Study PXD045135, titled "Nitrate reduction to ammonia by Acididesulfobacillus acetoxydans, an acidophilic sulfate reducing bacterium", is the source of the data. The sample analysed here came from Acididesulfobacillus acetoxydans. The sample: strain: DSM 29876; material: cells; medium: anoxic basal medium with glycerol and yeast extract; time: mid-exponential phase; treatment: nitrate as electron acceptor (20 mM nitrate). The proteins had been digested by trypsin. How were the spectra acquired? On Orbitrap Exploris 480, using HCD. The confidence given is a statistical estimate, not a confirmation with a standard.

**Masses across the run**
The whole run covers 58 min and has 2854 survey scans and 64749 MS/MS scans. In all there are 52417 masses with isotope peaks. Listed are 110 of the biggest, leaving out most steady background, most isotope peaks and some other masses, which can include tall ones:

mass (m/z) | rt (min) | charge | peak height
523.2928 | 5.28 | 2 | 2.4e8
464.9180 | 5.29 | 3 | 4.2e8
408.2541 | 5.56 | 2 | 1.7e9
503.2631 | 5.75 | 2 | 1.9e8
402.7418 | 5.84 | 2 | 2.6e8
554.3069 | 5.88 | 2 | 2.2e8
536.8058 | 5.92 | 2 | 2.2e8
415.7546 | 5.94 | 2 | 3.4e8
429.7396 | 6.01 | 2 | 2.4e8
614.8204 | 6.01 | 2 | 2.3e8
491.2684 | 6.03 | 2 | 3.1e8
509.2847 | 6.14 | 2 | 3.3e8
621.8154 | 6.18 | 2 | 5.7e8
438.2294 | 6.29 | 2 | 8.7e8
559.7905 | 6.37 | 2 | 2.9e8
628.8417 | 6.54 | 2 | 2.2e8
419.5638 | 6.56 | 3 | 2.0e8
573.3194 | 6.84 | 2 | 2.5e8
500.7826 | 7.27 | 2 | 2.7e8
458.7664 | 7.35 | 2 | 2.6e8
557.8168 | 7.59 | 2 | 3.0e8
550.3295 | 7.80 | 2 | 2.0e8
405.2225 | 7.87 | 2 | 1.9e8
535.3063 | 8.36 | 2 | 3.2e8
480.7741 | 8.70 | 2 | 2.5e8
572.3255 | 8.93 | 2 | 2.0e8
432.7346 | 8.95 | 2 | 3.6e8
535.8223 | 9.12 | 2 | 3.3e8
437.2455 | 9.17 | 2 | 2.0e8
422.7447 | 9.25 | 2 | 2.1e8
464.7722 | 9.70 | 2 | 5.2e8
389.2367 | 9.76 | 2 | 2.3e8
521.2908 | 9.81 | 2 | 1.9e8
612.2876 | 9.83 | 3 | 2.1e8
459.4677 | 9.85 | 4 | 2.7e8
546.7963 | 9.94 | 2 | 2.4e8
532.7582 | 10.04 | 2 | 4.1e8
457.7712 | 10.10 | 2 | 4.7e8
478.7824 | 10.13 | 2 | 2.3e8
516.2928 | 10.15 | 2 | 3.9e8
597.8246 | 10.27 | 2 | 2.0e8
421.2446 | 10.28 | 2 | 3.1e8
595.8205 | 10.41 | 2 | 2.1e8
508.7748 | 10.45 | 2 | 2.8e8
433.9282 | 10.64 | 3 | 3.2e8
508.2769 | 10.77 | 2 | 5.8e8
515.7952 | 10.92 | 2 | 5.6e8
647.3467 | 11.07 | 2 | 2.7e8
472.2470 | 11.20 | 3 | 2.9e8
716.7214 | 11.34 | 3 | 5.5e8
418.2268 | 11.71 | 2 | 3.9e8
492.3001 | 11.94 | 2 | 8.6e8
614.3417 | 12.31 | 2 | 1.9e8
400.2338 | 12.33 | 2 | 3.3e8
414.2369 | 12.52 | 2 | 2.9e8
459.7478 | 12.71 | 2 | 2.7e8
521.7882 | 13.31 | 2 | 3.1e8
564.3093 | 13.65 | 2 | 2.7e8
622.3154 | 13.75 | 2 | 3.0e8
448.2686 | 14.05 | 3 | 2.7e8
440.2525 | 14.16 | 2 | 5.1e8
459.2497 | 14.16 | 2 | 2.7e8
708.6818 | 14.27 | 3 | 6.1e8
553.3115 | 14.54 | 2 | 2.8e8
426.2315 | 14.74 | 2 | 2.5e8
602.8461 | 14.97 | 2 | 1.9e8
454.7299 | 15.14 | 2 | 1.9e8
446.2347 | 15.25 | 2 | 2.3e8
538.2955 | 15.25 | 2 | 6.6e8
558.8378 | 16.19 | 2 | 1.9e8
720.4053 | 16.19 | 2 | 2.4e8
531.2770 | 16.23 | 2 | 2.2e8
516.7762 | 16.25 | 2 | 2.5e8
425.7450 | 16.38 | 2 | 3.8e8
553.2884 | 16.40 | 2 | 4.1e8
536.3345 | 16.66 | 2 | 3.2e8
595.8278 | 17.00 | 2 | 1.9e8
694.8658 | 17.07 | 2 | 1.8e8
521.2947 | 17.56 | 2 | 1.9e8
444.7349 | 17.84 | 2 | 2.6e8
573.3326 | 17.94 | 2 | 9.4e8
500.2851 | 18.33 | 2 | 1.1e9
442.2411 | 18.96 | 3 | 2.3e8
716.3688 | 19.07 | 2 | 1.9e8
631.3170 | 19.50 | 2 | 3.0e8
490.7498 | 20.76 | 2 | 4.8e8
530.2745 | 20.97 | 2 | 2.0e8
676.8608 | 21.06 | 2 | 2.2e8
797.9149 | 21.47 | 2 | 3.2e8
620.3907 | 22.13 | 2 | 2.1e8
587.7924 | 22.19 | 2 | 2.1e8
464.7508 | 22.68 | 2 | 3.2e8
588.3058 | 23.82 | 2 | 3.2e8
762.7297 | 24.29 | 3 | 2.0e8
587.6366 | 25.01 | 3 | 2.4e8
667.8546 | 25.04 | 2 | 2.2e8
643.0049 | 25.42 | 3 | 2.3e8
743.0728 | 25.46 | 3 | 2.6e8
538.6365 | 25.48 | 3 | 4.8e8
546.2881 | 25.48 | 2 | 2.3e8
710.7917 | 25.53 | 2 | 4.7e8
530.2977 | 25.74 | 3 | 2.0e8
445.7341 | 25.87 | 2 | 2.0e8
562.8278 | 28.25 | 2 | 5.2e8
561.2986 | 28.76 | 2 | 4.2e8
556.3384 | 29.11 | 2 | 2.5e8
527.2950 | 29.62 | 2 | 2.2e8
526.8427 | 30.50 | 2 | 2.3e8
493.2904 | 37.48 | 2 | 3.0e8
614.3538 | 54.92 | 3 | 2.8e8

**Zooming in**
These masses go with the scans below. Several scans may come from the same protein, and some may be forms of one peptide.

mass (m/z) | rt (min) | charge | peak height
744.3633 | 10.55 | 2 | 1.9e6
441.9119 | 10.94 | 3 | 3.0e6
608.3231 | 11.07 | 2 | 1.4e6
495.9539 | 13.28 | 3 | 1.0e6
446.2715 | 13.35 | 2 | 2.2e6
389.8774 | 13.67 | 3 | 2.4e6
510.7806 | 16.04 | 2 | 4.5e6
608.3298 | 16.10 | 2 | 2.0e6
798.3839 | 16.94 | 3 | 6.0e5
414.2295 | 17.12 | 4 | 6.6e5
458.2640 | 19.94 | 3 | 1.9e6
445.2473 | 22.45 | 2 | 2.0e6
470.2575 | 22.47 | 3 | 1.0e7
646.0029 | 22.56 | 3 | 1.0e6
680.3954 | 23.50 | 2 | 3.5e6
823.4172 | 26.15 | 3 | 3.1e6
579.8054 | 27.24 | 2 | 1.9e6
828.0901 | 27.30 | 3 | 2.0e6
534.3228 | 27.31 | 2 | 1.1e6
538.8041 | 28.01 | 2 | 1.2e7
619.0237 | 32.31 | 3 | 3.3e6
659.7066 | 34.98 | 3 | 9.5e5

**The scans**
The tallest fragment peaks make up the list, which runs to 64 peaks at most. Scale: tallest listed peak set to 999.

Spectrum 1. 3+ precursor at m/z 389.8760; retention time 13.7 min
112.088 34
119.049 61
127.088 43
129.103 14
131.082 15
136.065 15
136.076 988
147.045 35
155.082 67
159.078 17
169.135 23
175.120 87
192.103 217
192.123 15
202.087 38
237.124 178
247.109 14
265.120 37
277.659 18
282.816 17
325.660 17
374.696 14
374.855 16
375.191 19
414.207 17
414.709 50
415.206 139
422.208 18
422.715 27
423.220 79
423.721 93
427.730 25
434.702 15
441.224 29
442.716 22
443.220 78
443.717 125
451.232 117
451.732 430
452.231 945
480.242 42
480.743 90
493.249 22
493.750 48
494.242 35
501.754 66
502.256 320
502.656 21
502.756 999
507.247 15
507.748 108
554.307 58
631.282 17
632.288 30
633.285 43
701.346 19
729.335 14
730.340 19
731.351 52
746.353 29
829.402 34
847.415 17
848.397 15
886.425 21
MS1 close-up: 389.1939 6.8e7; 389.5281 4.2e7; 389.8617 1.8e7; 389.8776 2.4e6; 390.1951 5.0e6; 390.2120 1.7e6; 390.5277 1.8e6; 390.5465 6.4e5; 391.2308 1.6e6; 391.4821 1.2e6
Fragment ions: [(175.120, "y(1)+ +R"), (441.224, "y(3)+ +HE"), (554.307, "y(4)+ +L"), (277.659, "y(4)++"), (427.730, "y(7)++ +NSV"), (423.220, "y(3)-H2O+"), (112.088, "imm. R-NH3")]
First choice: EAINSVLHER [0.90]

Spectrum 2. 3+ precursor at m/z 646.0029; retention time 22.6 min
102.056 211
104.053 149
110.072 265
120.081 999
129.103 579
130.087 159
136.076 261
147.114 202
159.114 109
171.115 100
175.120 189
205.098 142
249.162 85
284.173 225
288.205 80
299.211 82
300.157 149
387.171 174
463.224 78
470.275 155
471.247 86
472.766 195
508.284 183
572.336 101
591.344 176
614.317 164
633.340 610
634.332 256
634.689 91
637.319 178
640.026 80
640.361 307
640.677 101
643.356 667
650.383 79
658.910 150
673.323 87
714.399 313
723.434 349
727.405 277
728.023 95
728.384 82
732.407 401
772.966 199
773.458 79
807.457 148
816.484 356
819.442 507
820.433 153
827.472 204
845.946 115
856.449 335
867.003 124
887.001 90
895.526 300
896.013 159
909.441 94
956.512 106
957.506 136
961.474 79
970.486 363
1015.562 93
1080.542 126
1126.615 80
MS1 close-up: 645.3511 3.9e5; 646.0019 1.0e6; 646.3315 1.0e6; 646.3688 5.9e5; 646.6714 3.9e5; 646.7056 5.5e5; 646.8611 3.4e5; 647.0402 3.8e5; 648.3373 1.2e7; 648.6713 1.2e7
Fragment ions: [(147.114, "y(1)+ +K"), (284.173, "y(2)+ +H"), (470.275, "y(4)+ +SV"), (633.340, "y(5)+ +Y"), (732.407, "y(6)+ +V"), (819.442, "y(7)+ +S"), (1080.542, "y(9)+ +NF"), (299.211, "b(3)+ +KAV"), (614.317, "b(6)+ +EEG"), (727.405, "b(7)+ +L"), (856.449, "b(8)+ +E"), (970.486, "b(9)+ +N"), (129.103, "y(1)-H2O+"), (130.087, "y(1)-NH3+"), (714.399, "y(6)-H2O+"), (171.115, "internal AV"), (300.157, "internal AVE"), (102.056, "imm. E"), (110.072, "imm. H"), (120.081, "imm. F"), (136.076, "imm. Y")]
First choice: KAVEEGLENFSVYSVHK [0.99]

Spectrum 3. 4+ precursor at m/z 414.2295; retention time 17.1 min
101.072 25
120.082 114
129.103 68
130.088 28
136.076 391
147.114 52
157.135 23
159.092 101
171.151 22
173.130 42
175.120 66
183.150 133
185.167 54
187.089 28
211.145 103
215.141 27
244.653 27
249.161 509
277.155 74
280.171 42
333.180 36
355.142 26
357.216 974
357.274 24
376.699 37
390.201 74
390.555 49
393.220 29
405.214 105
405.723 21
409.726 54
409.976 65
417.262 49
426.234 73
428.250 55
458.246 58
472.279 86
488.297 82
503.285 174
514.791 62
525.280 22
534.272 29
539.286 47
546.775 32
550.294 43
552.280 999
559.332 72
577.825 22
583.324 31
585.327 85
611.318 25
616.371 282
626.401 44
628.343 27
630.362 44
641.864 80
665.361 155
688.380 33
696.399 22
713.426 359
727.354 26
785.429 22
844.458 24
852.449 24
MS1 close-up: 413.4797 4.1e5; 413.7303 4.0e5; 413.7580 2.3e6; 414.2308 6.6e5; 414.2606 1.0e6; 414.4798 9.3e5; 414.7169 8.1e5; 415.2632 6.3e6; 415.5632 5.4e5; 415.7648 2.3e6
Fragment ions: [(147.114, "y(1)+ +K"), (417.262, "y(3)+ +NR"), (488.297, "y(4)+ +A"), (244.653, "y(4)++"), (559.332, "y(5)+ +A"), (280.171, "y(5)++"), (688.380, "y(6)+ +E"), (785.429, "y(7)+ +P"), (393.220, "y(7)++"), (585.327, "y(10)++ +ERV"), (390.555, "y(10)+++"), (641.864, "y(11)++ +L"), (428.250, "y(11)+++"), (129.103, "y(1)-H2O+"), (130.088, "y(1)-NH3+"), (355.142, "b(3)-NH3+"), (376.699, "b(6)-H2O++"), (852.449, "b(7)-NH3+"), (426.234, "b(7)-H2O++"), (539.286, "b(9)-H2O++"), (101.072, "a(1)+"), (409.726, "p-H2O++++"), (409.976, "p-NH3++++"), (159.092, "imm. W")]
First choice: QGWLERVPEAANRK [0.99]

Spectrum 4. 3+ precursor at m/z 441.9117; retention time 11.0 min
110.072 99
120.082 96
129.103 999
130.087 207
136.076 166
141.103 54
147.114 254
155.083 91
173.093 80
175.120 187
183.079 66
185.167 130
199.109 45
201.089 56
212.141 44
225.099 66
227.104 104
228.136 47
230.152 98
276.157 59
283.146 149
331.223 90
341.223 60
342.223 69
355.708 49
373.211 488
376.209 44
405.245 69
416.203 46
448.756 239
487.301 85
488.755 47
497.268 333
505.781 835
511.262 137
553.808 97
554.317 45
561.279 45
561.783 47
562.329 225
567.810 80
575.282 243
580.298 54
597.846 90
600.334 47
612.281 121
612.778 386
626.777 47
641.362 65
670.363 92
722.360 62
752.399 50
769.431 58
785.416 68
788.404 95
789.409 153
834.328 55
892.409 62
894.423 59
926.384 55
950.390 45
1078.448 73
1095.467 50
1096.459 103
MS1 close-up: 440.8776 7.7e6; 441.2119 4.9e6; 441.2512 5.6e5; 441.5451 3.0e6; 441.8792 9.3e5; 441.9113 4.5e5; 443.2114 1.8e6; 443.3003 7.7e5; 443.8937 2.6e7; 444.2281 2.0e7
Relative to scan 1, this peptide measures about 156.11 Da heavier. Shared peaks include that scan's y(1)+. Shifted by that mass, divided by the ion's charge: that scan's y(4)++ to 355.708 (y(5)++ here), y(7)++ to 505.781 (y(8)++ here).
Fragment ions: [(175.120, "y(1)+ +R"), (331.223, "y(2)+ +R"), (355.708, "y(5)++ +LHE"), (405.245, "y(6)++ +V"), (448.756, "y(7)++ +S"), (505.781, "y(8)++ +N"), (562.329, "y(9)++ +I"), (597.846, "y(10)++ +A"), (201.089, "b(2)+ +EA"), (580.298, "y(4)-NH3+"), (497.268, "y(8)-NH3++"), (553.808, "y(9)-NH3++"), (183.079, "b(2)-H2O+"), (173.093, "a(2)+"), (110.072, "imm. H")]
First choice: EAINSVLHERR [0.99]

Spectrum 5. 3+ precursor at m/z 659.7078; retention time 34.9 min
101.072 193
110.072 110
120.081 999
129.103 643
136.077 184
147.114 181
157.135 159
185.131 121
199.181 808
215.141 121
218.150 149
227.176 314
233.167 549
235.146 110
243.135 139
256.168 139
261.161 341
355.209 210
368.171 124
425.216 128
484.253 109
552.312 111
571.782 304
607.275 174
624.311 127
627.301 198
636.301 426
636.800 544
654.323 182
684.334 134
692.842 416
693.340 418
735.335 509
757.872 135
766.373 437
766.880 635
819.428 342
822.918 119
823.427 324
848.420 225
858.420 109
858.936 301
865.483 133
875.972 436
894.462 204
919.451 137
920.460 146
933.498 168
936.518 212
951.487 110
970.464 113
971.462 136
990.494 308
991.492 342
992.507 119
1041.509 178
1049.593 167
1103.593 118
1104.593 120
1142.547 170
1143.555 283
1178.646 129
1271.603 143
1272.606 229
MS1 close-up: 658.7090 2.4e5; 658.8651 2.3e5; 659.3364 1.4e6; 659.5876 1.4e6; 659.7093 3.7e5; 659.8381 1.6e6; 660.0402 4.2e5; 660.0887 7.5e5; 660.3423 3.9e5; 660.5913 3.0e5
Fragment ions: [(147.114, "y(1)+ +K"), (218.150, "y(2)+ +A"), (865.483, "y(8)+"), (936.518, "y(9)+ +A"), (1049.593, "y(10)+ +I"), (1178.646, "y(11)+ +E"), (819.428, "y(16)++"), (875.972, "y(17)++ +L"), (227.176, "b(2)+ +II"), (129.103, "y(1)-H2O+"), (199.181, "a(2)+"), (120.081, "imm. F")]
First choice: IILGTAETEIATKFAEAAK [0.90]
Another precursor seems to contribute: KEGYEQLAALFLETADNEKEHAK [z=4] - y(3)+ 355.209, y(4)+ 484.253, b(5)+ 607.275, b(6)+ 735.335, b(7)+ 848.420, b(8)+ 919.451, y(8)+ 970.464, b(9)+ 990.494, y(10)+ 1142.547

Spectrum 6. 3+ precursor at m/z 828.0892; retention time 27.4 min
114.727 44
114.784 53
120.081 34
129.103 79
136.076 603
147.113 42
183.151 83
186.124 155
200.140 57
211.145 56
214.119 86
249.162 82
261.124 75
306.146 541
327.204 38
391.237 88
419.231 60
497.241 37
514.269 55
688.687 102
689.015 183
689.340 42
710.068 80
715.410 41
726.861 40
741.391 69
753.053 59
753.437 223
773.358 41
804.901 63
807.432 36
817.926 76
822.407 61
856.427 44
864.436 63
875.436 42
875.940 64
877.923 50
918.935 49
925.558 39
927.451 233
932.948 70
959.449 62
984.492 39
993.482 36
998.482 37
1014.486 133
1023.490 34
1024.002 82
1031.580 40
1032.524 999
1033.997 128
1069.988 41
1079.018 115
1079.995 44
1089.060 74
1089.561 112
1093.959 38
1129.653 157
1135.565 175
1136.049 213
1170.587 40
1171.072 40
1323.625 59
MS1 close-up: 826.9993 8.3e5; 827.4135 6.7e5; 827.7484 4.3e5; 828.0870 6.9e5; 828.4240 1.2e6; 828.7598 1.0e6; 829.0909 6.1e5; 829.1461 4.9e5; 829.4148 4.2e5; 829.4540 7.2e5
Fragment ions: [(147.113, "y(1)+ +K"), (514.269, "y(4)+ +GFY"), (741.391, "y(6)+ +VQ"), (856.427, "y(7)+ +D"), (993.482, "y(8)+ +H"), (497.241, "y(8)++"), (927.451, "y(15)++"), (1032.524, "y(17)++ +PI"), (1089.060, "y(18)++ +I"), (1170.587, "y(19)++ +Y"), (306.146, "b(3)+ +AAY"), (419.231, "b(4)+ +I"), (129.103, "y(1)-H2O+"), (918.935, "y(15)-NH3++"), (1024.002, "y(17)-NH3++"), (391.237, "a(4)+"), (822.407, "p-NH3+++"), (183.151, "internal IP-CO"), (211.145, "internal IP"), (120.081, "imm. F"), (136.076, "imm. Y"), (1089.561, "y(18)++ isotope")]
First choice: AAYIPIPDRVEYTHDVQGFYK [0.90]

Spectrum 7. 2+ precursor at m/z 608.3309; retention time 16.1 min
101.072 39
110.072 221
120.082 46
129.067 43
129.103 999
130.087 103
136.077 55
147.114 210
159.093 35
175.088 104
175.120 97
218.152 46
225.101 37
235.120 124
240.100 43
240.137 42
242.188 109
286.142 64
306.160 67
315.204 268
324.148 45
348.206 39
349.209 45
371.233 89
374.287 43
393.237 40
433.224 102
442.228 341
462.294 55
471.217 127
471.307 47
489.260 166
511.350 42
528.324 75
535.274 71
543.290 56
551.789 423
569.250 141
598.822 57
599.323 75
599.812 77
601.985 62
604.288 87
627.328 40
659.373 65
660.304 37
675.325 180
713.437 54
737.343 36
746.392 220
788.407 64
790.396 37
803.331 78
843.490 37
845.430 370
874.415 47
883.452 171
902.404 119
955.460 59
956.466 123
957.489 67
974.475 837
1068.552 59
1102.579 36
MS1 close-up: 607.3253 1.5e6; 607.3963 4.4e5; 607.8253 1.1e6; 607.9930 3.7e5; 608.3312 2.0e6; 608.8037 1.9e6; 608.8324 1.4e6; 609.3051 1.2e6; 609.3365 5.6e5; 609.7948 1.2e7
Fragment ions: [(175.120, "y(1)+ +R"), (489.260, "y(3)+ +WQ"), (604.288, "y(4)+ +D"), (675.325, "y(5)+ +A"), (788.407, "y(6)+ +L"), (845.430, "y(7)+ +G"), (974.475, "y(8)+ +E"), (1102.579, "y(9)+ +K"), (551.789, "y(9)++"), (242.188, "b(2)+ +IK"), (371.233, "b(3)+ +E"), (956.466, "y(8)-H2O+"), (599.323, "p-H2O++"), (101.072, "imm. Q"), (159.093, "imm. W")]
First choice: IKEGLADWQR [0.99]

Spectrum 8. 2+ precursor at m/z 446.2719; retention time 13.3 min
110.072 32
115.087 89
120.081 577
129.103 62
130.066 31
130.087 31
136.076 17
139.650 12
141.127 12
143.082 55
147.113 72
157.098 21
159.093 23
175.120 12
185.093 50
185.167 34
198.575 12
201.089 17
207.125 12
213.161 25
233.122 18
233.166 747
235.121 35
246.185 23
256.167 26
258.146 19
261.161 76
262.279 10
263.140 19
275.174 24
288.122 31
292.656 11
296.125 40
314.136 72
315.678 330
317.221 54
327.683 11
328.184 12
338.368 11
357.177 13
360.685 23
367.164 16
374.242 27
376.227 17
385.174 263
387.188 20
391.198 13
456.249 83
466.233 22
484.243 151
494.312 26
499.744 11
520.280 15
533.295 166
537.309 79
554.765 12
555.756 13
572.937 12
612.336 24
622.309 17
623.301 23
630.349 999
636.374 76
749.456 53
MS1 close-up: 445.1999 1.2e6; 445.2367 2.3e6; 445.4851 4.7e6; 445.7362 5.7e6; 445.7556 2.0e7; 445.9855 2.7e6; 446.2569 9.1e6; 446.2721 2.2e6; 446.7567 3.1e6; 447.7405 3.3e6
Fragment ions: [(147.113, "y(1)+ +K"), (275.174, "y(2)+ +Q"), (374.242, "y(3)+ +V"), (537.309, "y(4)+ +Y"), (636.374, "y(5)+ +V"), (749.456, "y(6)+ +L"), (143.082, "b(2)+ +AA"), (256.167, "b(3)+ +L"), (129.103, "y(1)-H2O+"), (130.087, "y(1)-NH3+"), (258.146, "y(2)-NH3+"), (520.280, "y(4)-NH3+"), (115.087, "a(2)+"), (136.076, "imm. Y")]
First choice: AALVYVQK [0.90]

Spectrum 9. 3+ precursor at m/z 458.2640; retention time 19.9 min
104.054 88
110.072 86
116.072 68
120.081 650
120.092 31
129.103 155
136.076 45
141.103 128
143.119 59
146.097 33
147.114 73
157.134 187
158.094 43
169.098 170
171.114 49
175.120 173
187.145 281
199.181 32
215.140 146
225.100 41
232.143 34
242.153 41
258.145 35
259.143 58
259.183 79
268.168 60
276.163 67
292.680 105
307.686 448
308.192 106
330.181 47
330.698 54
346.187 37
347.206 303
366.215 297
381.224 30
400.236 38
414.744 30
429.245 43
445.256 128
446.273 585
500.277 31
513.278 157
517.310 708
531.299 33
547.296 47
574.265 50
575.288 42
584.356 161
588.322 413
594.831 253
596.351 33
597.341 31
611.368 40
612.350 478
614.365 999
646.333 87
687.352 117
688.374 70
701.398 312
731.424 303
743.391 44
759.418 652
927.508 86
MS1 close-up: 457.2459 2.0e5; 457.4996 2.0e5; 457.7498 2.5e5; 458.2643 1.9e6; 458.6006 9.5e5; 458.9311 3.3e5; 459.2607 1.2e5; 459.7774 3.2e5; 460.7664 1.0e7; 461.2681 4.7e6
Fragment ions: nothing assigned
First choice: unassigned

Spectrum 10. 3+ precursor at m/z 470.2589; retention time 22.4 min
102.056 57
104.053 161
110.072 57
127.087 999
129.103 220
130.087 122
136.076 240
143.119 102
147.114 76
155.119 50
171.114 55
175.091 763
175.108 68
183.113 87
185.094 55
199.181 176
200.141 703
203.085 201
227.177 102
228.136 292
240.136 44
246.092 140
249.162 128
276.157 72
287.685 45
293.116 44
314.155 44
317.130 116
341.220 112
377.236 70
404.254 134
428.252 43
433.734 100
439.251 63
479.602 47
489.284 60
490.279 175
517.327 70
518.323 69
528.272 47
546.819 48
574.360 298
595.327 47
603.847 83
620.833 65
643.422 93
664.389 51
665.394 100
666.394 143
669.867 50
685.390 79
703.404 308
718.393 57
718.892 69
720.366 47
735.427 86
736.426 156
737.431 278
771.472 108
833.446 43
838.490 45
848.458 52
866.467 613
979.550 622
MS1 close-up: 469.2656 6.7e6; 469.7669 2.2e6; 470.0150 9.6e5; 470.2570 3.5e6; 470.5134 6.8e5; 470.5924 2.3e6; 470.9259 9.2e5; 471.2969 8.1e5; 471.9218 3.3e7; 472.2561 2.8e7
Fragment ions: [(147.114, "y(1)+ +K"), (276.157, "y(2)+ +E"), (404.254, "y(3)+ +K"), (574.360, "y(5)+ +GI"), (287.685, "y(5)++"), (703.404, "y(6)+ +E"), (866.467, "y(7)+ +Y"), (433.734, "y(7)++"), (979.550, "y(8)+ +L"), (490.279, "y(8)++"), (546.819, "y(9)++ +I"), (603.847, "y(10)++ +N"), (203.085, "b(2)+ +AM"), (317.130, "b(3)+ +N"), (129.103, "y(1)-H2O+"), (130.087, "y(1)-NH3+"), (685.390, "y(6)-H2O+"), (848.458, "y(7)-H2O+"), (595.327, "y(10)-NH3++"), (175.091, "a(2)+"), (143.119, "internal GI-CO"), (171.114, "internal GI"), (199.181, "internal IL-CO"), (200.141, "internal NI-CO"), (227.177, "internal IL"), (228.136, "internal NI"), (246.092, "internal MN"), (293.116, "internal YE"), (341.220, "internal NIL"), (428.252, "internal EGIK"), (102.056, "imm. E"), (104.053, "imm. M"), (136.076, "imm. Y")]
First choice: AMNILYEGIKEK [0.99]

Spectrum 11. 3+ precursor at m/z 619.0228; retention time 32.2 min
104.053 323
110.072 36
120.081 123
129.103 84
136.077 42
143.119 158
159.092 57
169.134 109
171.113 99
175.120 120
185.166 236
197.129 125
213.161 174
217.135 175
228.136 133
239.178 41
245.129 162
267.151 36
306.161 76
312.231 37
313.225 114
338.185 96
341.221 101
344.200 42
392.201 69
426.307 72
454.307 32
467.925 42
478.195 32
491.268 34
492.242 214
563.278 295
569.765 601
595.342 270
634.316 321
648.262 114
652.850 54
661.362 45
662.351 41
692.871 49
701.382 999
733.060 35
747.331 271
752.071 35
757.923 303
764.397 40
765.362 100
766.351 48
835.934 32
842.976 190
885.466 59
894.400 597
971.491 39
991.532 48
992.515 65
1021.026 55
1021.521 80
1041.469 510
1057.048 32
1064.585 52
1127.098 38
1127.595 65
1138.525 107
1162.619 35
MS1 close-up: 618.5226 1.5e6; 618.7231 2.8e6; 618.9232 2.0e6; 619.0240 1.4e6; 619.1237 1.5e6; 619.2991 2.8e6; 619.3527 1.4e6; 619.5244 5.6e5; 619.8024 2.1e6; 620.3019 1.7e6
Fragment ions: [(175.120, "y(1)+ +R"), (338.185, "y(2)+ +Y"), (595.342, "y(10)++"), (652.850, "y(11)++ +D"), (701.382, "y(12)++ +P"), (757.923, "y(13)++ +L"), (842.976, "y(15)++ +GL"), (171.113, "b(2)+ +GL"), (228.136, "b(3)+ +G"), (341.221, "b(4)+ +L"), (454.307, "b(5)+ +L"), (692.871, "y(12)-NH3++"), (143.119, "a(2)+"), (313.225, "a(4)+"), (426.307, "a(5)+"), (136.077, "imm. Y")]
First choice: GLGLLPDSGLVLRPEYR [0.99]
Another precursor seems to contribute: IVVAYDKTGKPITTHDLEVDGAMAAWMR [z=5] - b(2)+ 213.161, y(2)+ 306.161, b(3)+ 312.231, y(3)+ 492.242, y(4)+ 563.278, y(5)+ 634.316, b(6)+ 661.362, y(6)+ 765.362

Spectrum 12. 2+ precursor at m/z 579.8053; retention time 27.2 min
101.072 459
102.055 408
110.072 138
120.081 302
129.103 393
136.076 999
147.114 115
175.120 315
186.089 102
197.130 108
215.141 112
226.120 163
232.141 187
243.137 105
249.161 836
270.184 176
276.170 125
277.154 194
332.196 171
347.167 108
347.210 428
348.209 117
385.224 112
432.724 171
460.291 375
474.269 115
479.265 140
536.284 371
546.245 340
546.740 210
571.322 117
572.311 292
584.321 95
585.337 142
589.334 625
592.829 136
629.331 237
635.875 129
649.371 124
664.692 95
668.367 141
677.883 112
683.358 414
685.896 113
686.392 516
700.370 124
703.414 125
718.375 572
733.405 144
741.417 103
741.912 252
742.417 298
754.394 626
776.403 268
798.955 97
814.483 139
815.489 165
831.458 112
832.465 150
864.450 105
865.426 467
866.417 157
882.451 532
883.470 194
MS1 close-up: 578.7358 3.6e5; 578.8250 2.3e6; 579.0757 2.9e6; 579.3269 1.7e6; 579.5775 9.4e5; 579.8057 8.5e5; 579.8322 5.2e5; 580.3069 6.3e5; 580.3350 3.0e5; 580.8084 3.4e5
Fragment ions: [(147.114, "y(1)+ +K"), (332.196, "y(3)+ +GQ"), (479.265, "y(4)+ +F"), (536.284, "y(5)+ +G"), (683.358, "y(6)+ +F"), (754.394, "y(7)+ +A"), (882.451, "y(8)+ +Q"), (277.154, "b(2)+ +YL"), (129.103, "y(1)-H2O+"), (865.426, "y(8)-NH3+"), (866.417, "b(8)-H2O+"), (249.161, "a(2)+"), (101.072, "imm. Q"), (120.081, "imm. F"), (136.076, "imm. Y")]
First choice: YLQAFGFGQK [0.99]
Another precursor seems to contribute: RLDSLTKPQGSLGQLEEIATR [z=4] - y(1)+ 175.120, y(2)+ 276.170, b(3)+ 385.224, y(4)+ 460.291, b(5)+ 585.337, y(5)+ 589.334, b(6)+ 686.392, y(6)+ 718.375, b(7)+ 814.483, y(7)+ 831.458

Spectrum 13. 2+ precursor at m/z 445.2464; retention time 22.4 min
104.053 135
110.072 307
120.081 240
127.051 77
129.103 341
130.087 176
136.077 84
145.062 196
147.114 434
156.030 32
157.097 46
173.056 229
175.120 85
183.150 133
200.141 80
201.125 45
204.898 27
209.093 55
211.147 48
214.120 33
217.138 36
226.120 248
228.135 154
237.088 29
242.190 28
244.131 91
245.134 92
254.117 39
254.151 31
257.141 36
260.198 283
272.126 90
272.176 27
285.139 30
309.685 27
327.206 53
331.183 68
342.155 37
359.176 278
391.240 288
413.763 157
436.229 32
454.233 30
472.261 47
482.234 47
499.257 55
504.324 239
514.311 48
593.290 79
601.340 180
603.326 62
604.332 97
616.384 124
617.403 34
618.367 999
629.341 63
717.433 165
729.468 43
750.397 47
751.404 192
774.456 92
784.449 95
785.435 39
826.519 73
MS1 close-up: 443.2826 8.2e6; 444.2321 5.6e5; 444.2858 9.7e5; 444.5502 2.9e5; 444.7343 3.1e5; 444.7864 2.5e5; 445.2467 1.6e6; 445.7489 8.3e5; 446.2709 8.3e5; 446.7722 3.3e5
Fragment ions: [(147.114, "y(1)+ +K"), (260.198, "y(2)+ +I"), (391.240, "y(3)+ +M"), (504.324, "y(4)+ +L"), (618.367, "y(5)+ +N"), (309.685, "y(5)++"), (717.433, "y(6)+ +V"), (774.456, "y(7)+ +G"), (173.056, "b(2)+ +DG"), (272.126, "b(3)+ +V"), (499.257, "b(5)+ +NL"), (129.103, "y(1)-H2O+"), (130.087, "y(1)-NH3+"), (601.340, "y(5)-NH3+"), (254.117, "b(3)-H2O+"), (482.234, "b(5)-NH3+"), (145.062, "a(2)+"), (244.131, "a(3)+"), (157.097, "internal GV"), (200.141, "internal NL-CO"), (214.120, "internal VN"), (217.138, "internal LM-CO"), (228.135, "internal NL"), (245.134, "internal LM"), (327.206, "internal VNL"), (359.176, "internal NLM"), (472.261, "internal NLMI"), (104.053, "imm. M")]
First choice: DGVNLMIK [0.99]

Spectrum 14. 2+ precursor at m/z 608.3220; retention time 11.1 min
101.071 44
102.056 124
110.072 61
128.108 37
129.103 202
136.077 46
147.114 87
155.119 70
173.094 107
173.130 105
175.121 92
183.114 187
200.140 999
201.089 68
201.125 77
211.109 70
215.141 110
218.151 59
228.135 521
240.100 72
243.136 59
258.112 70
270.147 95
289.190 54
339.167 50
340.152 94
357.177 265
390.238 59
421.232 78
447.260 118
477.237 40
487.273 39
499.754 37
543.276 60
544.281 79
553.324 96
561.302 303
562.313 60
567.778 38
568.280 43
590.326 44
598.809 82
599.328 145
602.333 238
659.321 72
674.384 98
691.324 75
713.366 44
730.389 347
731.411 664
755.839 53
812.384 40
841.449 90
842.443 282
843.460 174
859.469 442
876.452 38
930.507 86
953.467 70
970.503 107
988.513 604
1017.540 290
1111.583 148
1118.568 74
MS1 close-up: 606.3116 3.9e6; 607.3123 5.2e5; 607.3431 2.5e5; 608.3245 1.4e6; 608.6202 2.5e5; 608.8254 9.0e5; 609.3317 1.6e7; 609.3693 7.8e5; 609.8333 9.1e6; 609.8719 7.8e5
Fragment ions: [(147.114, "y(1)+ +K"), (218.151, "y(2)+ +A"), (289.190, "y(3)+ +A"), (390.238, "y(4)+ +T"), (447.260, "y(5)+ +G"), (561.302, "y(6)+ +N"), (674.384, "y(7)+ +I"), (731.411, "y(8)+ +G"), (859.469, "y(9)+ +Q"), (988.513, "y(10)+ +E"), (228.135, "b(2)+ +NL"), (357.177, "b(3)+ +E"), (129.103, "y(1)-H2O+"), (201.125, "y(2)-NH3+"), (544.281, "y(6)-NH3+"), (841.449, "y(9)-H2O+"), (842.443, "y(9)-NH3+"), (421.232, "y(9)-H2O++"), (970.503, "y(10)-H2O+"), (211.109, "b(2)-NH3+"), (339.167, "b(3)-H2O+"), (340.152, "b(3)-NH3+"), (200.140, "a(2)+"), (173.094, "internal TA"), (215.141, "internal LE-CO"), (240.100, "internal EQ-H2O"), (243.136, "internal LE"), (258.112, "internal EQ"), (101.071, "imm. Q"), (102.056, "imm. E")]
First choice: NLEQGINGTAAK [0.99]

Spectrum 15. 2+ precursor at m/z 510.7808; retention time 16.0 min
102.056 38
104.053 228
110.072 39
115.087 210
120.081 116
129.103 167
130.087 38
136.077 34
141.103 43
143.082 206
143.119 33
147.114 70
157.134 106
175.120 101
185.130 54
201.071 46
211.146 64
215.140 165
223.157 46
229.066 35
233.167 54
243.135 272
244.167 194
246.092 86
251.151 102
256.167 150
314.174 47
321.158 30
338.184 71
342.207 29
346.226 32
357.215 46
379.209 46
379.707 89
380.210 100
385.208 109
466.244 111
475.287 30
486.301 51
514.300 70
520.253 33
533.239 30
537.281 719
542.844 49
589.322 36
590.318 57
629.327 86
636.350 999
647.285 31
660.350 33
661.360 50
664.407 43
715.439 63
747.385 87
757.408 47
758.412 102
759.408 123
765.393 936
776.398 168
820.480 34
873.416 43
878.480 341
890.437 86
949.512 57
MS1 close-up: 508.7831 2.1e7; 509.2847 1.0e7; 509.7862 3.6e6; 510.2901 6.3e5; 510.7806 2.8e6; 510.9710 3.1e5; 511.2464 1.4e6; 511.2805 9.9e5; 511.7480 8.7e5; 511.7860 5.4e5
Fragment ions: [(175.120, "y(1)+ +R"), (338.184, "y(2)+ +Y"), (466.244, "y(3)+ +Q"), (537.281, "y(4)+ +A"), (636.350, "y(5)+ +V"), (765.393, "y(6)+ +E"), (878.480, "y(7)+ +L"), (949.512, "y(8)+ +A"), (143.082, "b(2)+ +AA"), (256.167, "b(3)+ +L"), (385.208, "b(4)+ +E"), (321.158, "y(2)-NH3+"), (520.253, "y(4)-NH3+"), (747.385, "y(6)-H2O+"), (115.087, "a(2)+"), (357.215, "a(4)+"), (157.134, "internal AL-CO"), (185.130, "internal AL"), (215.140, "internal LE-CO"), (243.135, "internal LE"), (314.174, "internal ALE"), (102.056, "imm. E"), (136.077, "imm. Y")]
First choice: AALEVAQYR [0.99]
Another precursor seems to contribute: MNFDGNVPK [z=2] - y(1)+ 147.114, y(2)+ 244.167, b(2)+ 246.092, y(5)+ 514.300, y(6)+ 629.327, y(7)+ 776.398, y(8)+ 890.437

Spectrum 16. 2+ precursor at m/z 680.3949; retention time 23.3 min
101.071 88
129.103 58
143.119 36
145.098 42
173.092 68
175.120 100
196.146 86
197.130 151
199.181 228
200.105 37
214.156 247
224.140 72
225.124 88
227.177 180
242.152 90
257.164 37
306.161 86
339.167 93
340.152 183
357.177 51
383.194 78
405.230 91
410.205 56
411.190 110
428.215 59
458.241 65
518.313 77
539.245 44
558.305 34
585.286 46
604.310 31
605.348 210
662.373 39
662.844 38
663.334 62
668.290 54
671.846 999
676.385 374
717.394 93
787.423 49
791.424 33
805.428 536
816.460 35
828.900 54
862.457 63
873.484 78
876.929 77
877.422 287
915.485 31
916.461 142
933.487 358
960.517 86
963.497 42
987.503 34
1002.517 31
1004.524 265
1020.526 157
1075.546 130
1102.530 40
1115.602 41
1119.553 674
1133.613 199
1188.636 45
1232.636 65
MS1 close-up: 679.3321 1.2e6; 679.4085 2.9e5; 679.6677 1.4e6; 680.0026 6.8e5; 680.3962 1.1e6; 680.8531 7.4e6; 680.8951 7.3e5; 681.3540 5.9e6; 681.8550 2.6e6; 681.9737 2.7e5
Fragment ions: [(662.373, "y(6)+"), (791.424, "y(7)+ +E"), (862.457, "y(8)+ +A"), (963.497, "y(9)+ +T"), (1020.526, "y(10)+ +G"), (1133.613, "y(11)+ +L"), (227.177, "b(2)+ +II"), (129.103, "y(1)-H2O+"), (1002.517, "y(10)-H2O+"), (1115.602, "y(11)-H2O+"), (558.305, "y(11)-H2O++"), (199.181, "a(2)+")]
First choice: IILGTAETEIATK [0.90]
Another precursor seems to contribute: QLDAQEASLVMR [z=2] - y(1)+ 175.120, b(2)+ 242.152, y(2)+ 306.161, b(3)+ 357.177, y(3)+ 405.230, b(4)+ 428.215, y(4)+ 518.313, y(5)+ 605.348, y(6)+ 676.385, y(7)+ 805.428, y(8)+ 933.487, y(9)+ 1004.524, y(10)+ 1119.553, y(11)+ 1232.636

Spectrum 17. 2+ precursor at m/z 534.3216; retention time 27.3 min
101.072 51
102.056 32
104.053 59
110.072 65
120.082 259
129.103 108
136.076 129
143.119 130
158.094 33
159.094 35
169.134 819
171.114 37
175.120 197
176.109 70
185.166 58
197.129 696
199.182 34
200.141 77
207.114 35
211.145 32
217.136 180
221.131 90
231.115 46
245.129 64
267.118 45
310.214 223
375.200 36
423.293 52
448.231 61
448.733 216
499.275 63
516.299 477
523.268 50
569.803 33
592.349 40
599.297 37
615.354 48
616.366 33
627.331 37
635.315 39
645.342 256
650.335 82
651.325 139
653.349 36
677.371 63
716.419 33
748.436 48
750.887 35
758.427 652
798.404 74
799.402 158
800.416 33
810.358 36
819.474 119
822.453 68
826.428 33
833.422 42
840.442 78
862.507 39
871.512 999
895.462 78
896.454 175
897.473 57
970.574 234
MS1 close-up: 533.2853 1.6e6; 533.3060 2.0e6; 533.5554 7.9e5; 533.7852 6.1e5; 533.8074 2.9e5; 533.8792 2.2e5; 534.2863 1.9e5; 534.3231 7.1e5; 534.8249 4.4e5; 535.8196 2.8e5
Fragment ions: nothing assigned
First choice: unidentified

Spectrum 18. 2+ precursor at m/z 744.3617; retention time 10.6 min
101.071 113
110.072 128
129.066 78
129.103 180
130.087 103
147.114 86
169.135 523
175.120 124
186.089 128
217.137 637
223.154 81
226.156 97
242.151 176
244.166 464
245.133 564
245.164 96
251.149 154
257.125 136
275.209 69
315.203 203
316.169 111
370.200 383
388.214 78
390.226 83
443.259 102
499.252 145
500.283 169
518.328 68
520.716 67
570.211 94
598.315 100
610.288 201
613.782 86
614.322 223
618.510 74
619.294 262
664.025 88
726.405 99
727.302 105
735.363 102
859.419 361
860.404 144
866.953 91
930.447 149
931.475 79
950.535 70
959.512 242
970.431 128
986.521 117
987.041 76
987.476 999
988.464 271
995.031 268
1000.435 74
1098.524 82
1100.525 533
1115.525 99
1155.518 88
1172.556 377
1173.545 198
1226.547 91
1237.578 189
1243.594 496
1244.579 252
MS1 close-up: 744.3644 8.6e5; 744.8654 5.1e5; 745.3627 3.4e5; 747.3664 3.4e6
Fragment ions: [(147.114, "y(1)+ +K"), (244.166, "y(2)+ +P"), (315.203, "y(3)+ +A"), (443.259, "y(4)+ +Q"), (500.283, "y(5)+ +G"), (614.322, "y(6)+ +N"), (859.419, "y(8)+ +NM"), (930.447, "y(9)+ +A"), (987.476, "y(10)+ +G"), (1115.525, "y(11)+ +Q"), (1172.556, "y(12)+ +G"), (1243.594, "y(13)+ +A"), (245.133, "b(2)+ +LM"), (316.169, "b(3)+ +A"), (129.103, "y(1)-H2O+"), (130.087, "y(1)-NH3+"), (226.156, "y(2)-H2O+"), (613.782, "y(13)-NH3++"), (970.431, "b(10)-H2O+"), (1155.518, "b(12)-H2O+"), (1226.547, "b(13)-H2O+"), (217.137, "a(2)+"), (735.363, "p-H2O++"), (129.066, "internal AG"), (186.089, "internal GQ"), (257.125, "internal AGQ"), (101.071, "imm. Q")]
First choice: LMAGQGANMNGQAPK [0.99]

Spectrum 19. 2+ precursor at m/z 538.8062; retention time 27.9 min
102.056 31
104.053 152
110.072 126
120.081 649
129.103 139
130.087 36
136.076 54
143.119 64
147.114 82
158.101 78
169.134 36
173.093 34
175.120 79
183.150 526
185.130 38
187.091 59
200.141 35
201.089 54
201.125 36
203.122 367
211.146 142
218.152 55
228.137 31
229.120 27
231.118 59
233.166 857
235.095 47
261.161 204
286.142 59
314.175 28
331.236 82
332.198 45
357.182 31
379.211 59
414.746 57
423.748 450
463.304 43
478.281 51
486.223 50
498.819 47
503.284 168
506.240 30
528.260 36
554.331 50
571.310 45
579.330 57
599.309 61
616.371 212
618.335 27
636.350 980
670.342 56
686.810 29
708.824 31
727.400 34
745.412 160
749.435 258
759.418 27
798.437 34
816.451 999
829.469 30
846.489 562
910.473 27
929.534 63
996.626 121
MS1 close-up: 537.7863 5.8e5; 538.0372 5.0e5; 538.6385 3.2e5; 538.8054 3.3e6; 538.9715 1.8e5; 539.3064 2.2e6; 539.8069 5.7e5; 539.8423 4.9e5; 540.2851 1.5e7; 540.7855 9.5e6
Fragment ions: [(147.114, "y(1)+ +K"), (218.152, "y(2)+ +A"), (331.236, "y(3)+ +L"), (503.284, "y(5)+ +GD"), (616.371, "y(6)+ +L"), (745.412, "y(7)+ +E"), (816.451, "y(8)+ +A"), (929.534, "y(9)+ +I"), (261.161, "b(2)+ +FI"), (332.198, "b(3)+ +A"), (129.103, "y(1)-H2O+"), (130.087, "y(1)-NH3+"), (200.141, "y(2)-H2O+"), (201.125, "y(2)-NH3+"), (727.400, "y(7)-H2O+"), (798.437, "y(8)-H2O+"), (233.166, "a(2)+"), (173.093, "internal AE-CO"), (185.130, "internal IA"), (201.089, "internal AE"), (229.120, "internal DL"), (286.142, "internal LGD"), (314.175, "internal IAE"), (357.182, "internal GDLA"), (102.056, "imm. E"), (120.081, "imm. F")]
First choice: FIAELGDLAK [0.99]
Another precursor seems to contribute: MVPIGTVFGR [z=2] - y(1)+ 175.120, b(2)+ 231.118, y(3)+ 379.211, y(4)+ 478.281, y(5)+ 579.330, y(6)+ 636.350, y(7)+ 749.435, y(8)+ 846.489

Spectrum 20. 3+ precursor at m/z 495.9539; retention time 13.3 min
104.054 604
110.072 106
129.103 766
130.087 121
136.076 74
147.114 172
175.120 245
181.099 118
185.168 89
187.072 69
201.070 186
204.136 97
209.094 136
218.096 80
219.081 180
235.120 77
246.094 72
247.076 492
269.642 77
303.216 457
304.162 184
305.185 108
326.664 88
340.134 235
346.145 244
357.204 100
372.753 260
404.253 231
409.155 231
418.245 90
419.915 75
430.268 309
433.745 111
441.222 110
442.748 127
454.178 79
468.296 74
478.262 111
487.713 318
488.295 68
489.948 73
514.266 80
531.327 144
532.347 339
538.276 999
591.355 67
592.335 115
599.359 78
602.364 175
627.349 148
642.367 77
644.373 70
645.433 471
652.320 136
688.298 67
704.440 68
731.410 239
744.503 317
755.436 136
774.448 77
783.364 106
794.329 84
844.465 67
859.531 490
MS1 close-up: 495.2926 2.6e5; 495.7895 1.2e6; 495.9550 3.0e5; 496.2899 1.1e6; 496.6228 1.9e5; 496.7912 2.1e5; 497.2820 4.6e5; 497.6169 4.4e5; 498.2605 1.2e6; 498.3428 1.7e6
Fragment ions: [(175.120, "y(1)+ +R"), (303.216, "y(2)+ +K"), (418.245, "y(3)+ +D"), (531.327, "y(4)+ +I"), (602.364, "y(5)+ +A"), (731.410, "y(6)+ +E"), (419.915, "y(10)+++"), (514.266, "b(4)+"), (627.349, "b(5)+ +L"), (442.748, "b(7)++ +KE"), (478.262, "b(8)++ +A"), (357.204, "y(6)-H2O++"), (433.745, "b(7)-H2O++"), (599.359, "a(5)+"), (489.948, "p-H2O+++")]
First choice: IDRELKEAIDKR [0.99]
Another precursor seems to contribute: MDVLKVSAK [z=2] - y(1)+ 147.114, b(2)+ 247.076, y(3)+ 305.185, b(3)+ 346.145, y(4)+ 404.253, y(5)+ 532.347, y(6)+ 645.433, y(7)+ 744.503, b(8)+ 844.465, y(8)+ 859.531

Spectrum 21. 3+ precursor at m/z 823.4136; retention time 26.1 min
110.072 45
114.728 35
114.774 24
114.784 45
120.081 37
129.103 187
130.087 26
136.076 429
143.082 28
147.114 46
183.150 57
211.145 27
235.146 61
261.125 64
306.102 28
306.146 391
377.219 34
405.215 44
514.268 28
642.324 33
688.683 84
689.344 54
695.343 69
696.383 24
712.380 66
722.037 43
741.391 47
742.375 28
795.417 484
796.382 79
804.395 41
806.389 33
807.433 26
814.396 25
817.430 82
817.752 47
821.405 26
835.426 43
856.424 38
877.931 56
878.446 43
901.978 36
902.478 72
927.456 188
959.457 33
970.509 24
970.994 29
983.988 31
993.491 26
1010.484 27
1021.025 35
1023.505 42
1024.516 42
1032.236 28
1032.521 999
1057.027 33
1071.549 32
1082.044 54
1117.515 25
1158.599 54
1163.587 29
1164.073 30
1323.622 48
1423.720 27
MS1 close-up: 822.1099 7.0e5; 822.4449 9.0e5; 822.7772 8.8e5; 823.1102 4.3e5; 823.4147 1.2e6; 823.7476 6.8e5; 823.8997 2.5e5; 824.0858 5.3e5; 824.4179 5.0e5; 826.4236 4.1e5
Fragment ions: [(147.114, "y(1)+ +K"), (514.268, "y(4)+ +GFY"), (642.324, "y(5)+ +Q"), (741.391, "y(6)+ +V"), (856.424, "y(7)+ +D"), (993.491, "y(8)+ +H"), (821.405, "y(13)++"), (927.456, "y(15)++ +PD"), (983.988, "y(16)++ +I"), (1032.521, "y(17)++ +P"), (1082.044, "y(18)++ +V"), (1163.587, "y(19)++ +Y"), (143.082, "b(2)+ +AA"), (306.146, "b(3)+ +Y"), (405.215, "b(4)+ +V"), (129.103, "y(1)-H2O+"), (130.087, "y(1)-NH3+"), (1023.505, "y(17)-H2O++"), (377.219, "a(4)+"), (817.752, "p-NH3+++"), (183.150, "internal PI-CO"), (211.145, "internal PI"), (110.072, "imm. H"), (120.081, "imm. F"), (136.076, "imm. Y")]
First choice: AAYVPIPDRVEYTHDVQGFYK [0.90]

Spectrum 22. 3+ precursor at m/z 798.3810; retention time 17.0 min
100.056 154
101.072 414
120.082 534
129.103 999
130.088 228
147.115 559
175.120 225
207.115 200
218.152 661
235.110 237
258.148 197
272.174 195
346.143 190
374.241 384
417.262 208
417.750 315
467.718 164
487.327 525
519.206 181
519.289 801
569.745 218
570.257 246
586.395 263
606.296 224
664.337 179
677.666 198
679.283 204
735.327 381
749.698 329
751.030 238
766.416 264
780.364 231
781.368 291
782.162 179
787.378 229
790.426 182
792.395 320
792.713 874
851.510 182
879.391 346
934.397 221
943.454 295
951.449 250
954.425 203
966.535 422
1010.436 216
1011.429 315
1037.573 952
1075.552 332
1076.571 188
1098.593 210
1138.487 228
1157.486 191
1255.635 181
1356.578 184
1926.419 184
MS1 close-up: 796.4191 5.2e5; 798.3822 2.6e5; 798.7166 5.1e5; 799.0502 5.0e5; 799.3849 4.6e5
Fragment ions: nothing assigned
First choice: unassigned

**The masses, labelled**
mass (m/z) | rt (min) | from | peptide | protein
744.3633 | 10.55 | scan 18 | LMAGQGANMNGQAPK | Penicillin binding protein transpeptidase domain (A0A8S0WQV9)
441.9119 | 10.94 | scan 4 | EAINSVLHERR | Ribbon-helix-helix (A0A8S0Y2E1)
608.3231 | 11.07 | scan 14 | NLEQGINGTAAK | a variant or close relative of Transcriptional regulator Spx (A0A8S0W3U7)
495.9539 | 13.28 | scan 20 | IDRELKEAIDKR | Erythrocyte band 7 integral membrane protein (A0A8S0WHH0)
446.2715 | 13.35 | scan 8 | AALVYVQK | Penicillin binding protein transpeptidase domain (A0A8S0WQV9)
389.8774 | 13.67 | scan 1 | EAINSVLHER | Ribbon-helix-helix (A0A8S0Y2E1)
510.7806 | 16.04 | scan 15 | AALEVAQYR | Erythrocyte band 7 integral membrane protein (A0A8S0WHH0)
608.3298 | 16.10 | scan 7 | IKEGLADWQR | Hydrogenase expression/formation protein HypD (A0A8S0XVB3)
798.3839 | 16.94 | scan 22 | unassigned | -
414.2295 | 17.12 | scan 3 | QGWLERVPEAANRK | Transcriptional regulator Spx (A0A8S0W3U7)
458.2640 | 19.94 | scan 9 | unassigned | -
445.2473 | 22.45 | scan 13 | DGVNLMIK | Transcriptional regulator Spx (A0A8S0W3U7)
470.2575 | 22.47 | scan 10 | AMNILYEGIKEK | Erythrocyte band 7 integral membrane protein (A0A8S0WHH0)
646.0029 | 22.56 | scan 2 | KAVEEGLENFSVYSVHK | Hydrogenase expression/formation protein HypD (A0A8S0XVB3)
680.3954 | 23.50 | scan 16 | IILGTAETEIATK | Erythrocyte band 7 integral membrane protein (A0A8S0WHH0)
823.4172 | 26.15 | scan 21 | AAYVPIPDRVEYTHDVQGFYK | a variant or close relative of Transcriptional regulator Spx (A0A8S0W3U7)
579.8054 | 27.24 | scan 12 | YLQAFGFGQK | Penicillin binding protein transpeptidase domain (A0A8S0WQV9)
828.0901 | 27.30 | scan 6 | AAYIPIPDRVEYTHDVQGFYK | Transcriptional regulator Spx (A0A8S0W3U7)
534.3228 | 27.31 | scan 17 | unassigned | -
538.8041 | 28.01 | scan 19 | FIAELGDLAK | Transcriptional regulator Spx (A0A8S0W3U7)
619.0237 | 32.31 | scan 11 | GLGLLPDSGLVLRPEYR | Hydrogenase expression/formation protein HypD (A0A8S0XVB3)
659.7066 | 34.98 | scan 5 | IILGTAETEIATKFAEAAK | Erythrocyte band 7 integral membrane protein (A0A8S0WHH0)

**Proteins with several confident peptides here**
- Scans 1 and 4: 2 peptides of Ribbon-helix-helix (DEACI_1348, A0A8S0Y2E1). These scans cover residues 36-46 of its 91 residues.
- Scans 2, 7 and 11: 3 peptides of Hydrogenase expression/formation protein HypD (DEACI_0829, A0A8S0XVB3). These scans cover residues 28-37, 168-184 and 291-307 of its 378 residues.
- Scans 3, 6, 13, 14, 19 and 21: 6 peptides of Transcriptional regulator Spx (DEACI_2614, A0A8S0W3U7) or of its close relatives.
- Scans 5, 10, 15, 16 and 20: 5 peptides of Erythrocyte band 7 integral membrane protein (DEACI_0899, A0A8S0WHH0). These scans cover residues 137-145, 175-186, 226-244 and 257-268 of its 327 residues.
- Scans 8, 12 and 18: 3 peptides of Penicillin binding protein transpeptidase domain (DEACI_0195, A0A8S0WQV9). These scans cover residues 117-124, 236-250 and 374-383 of its 685 residues.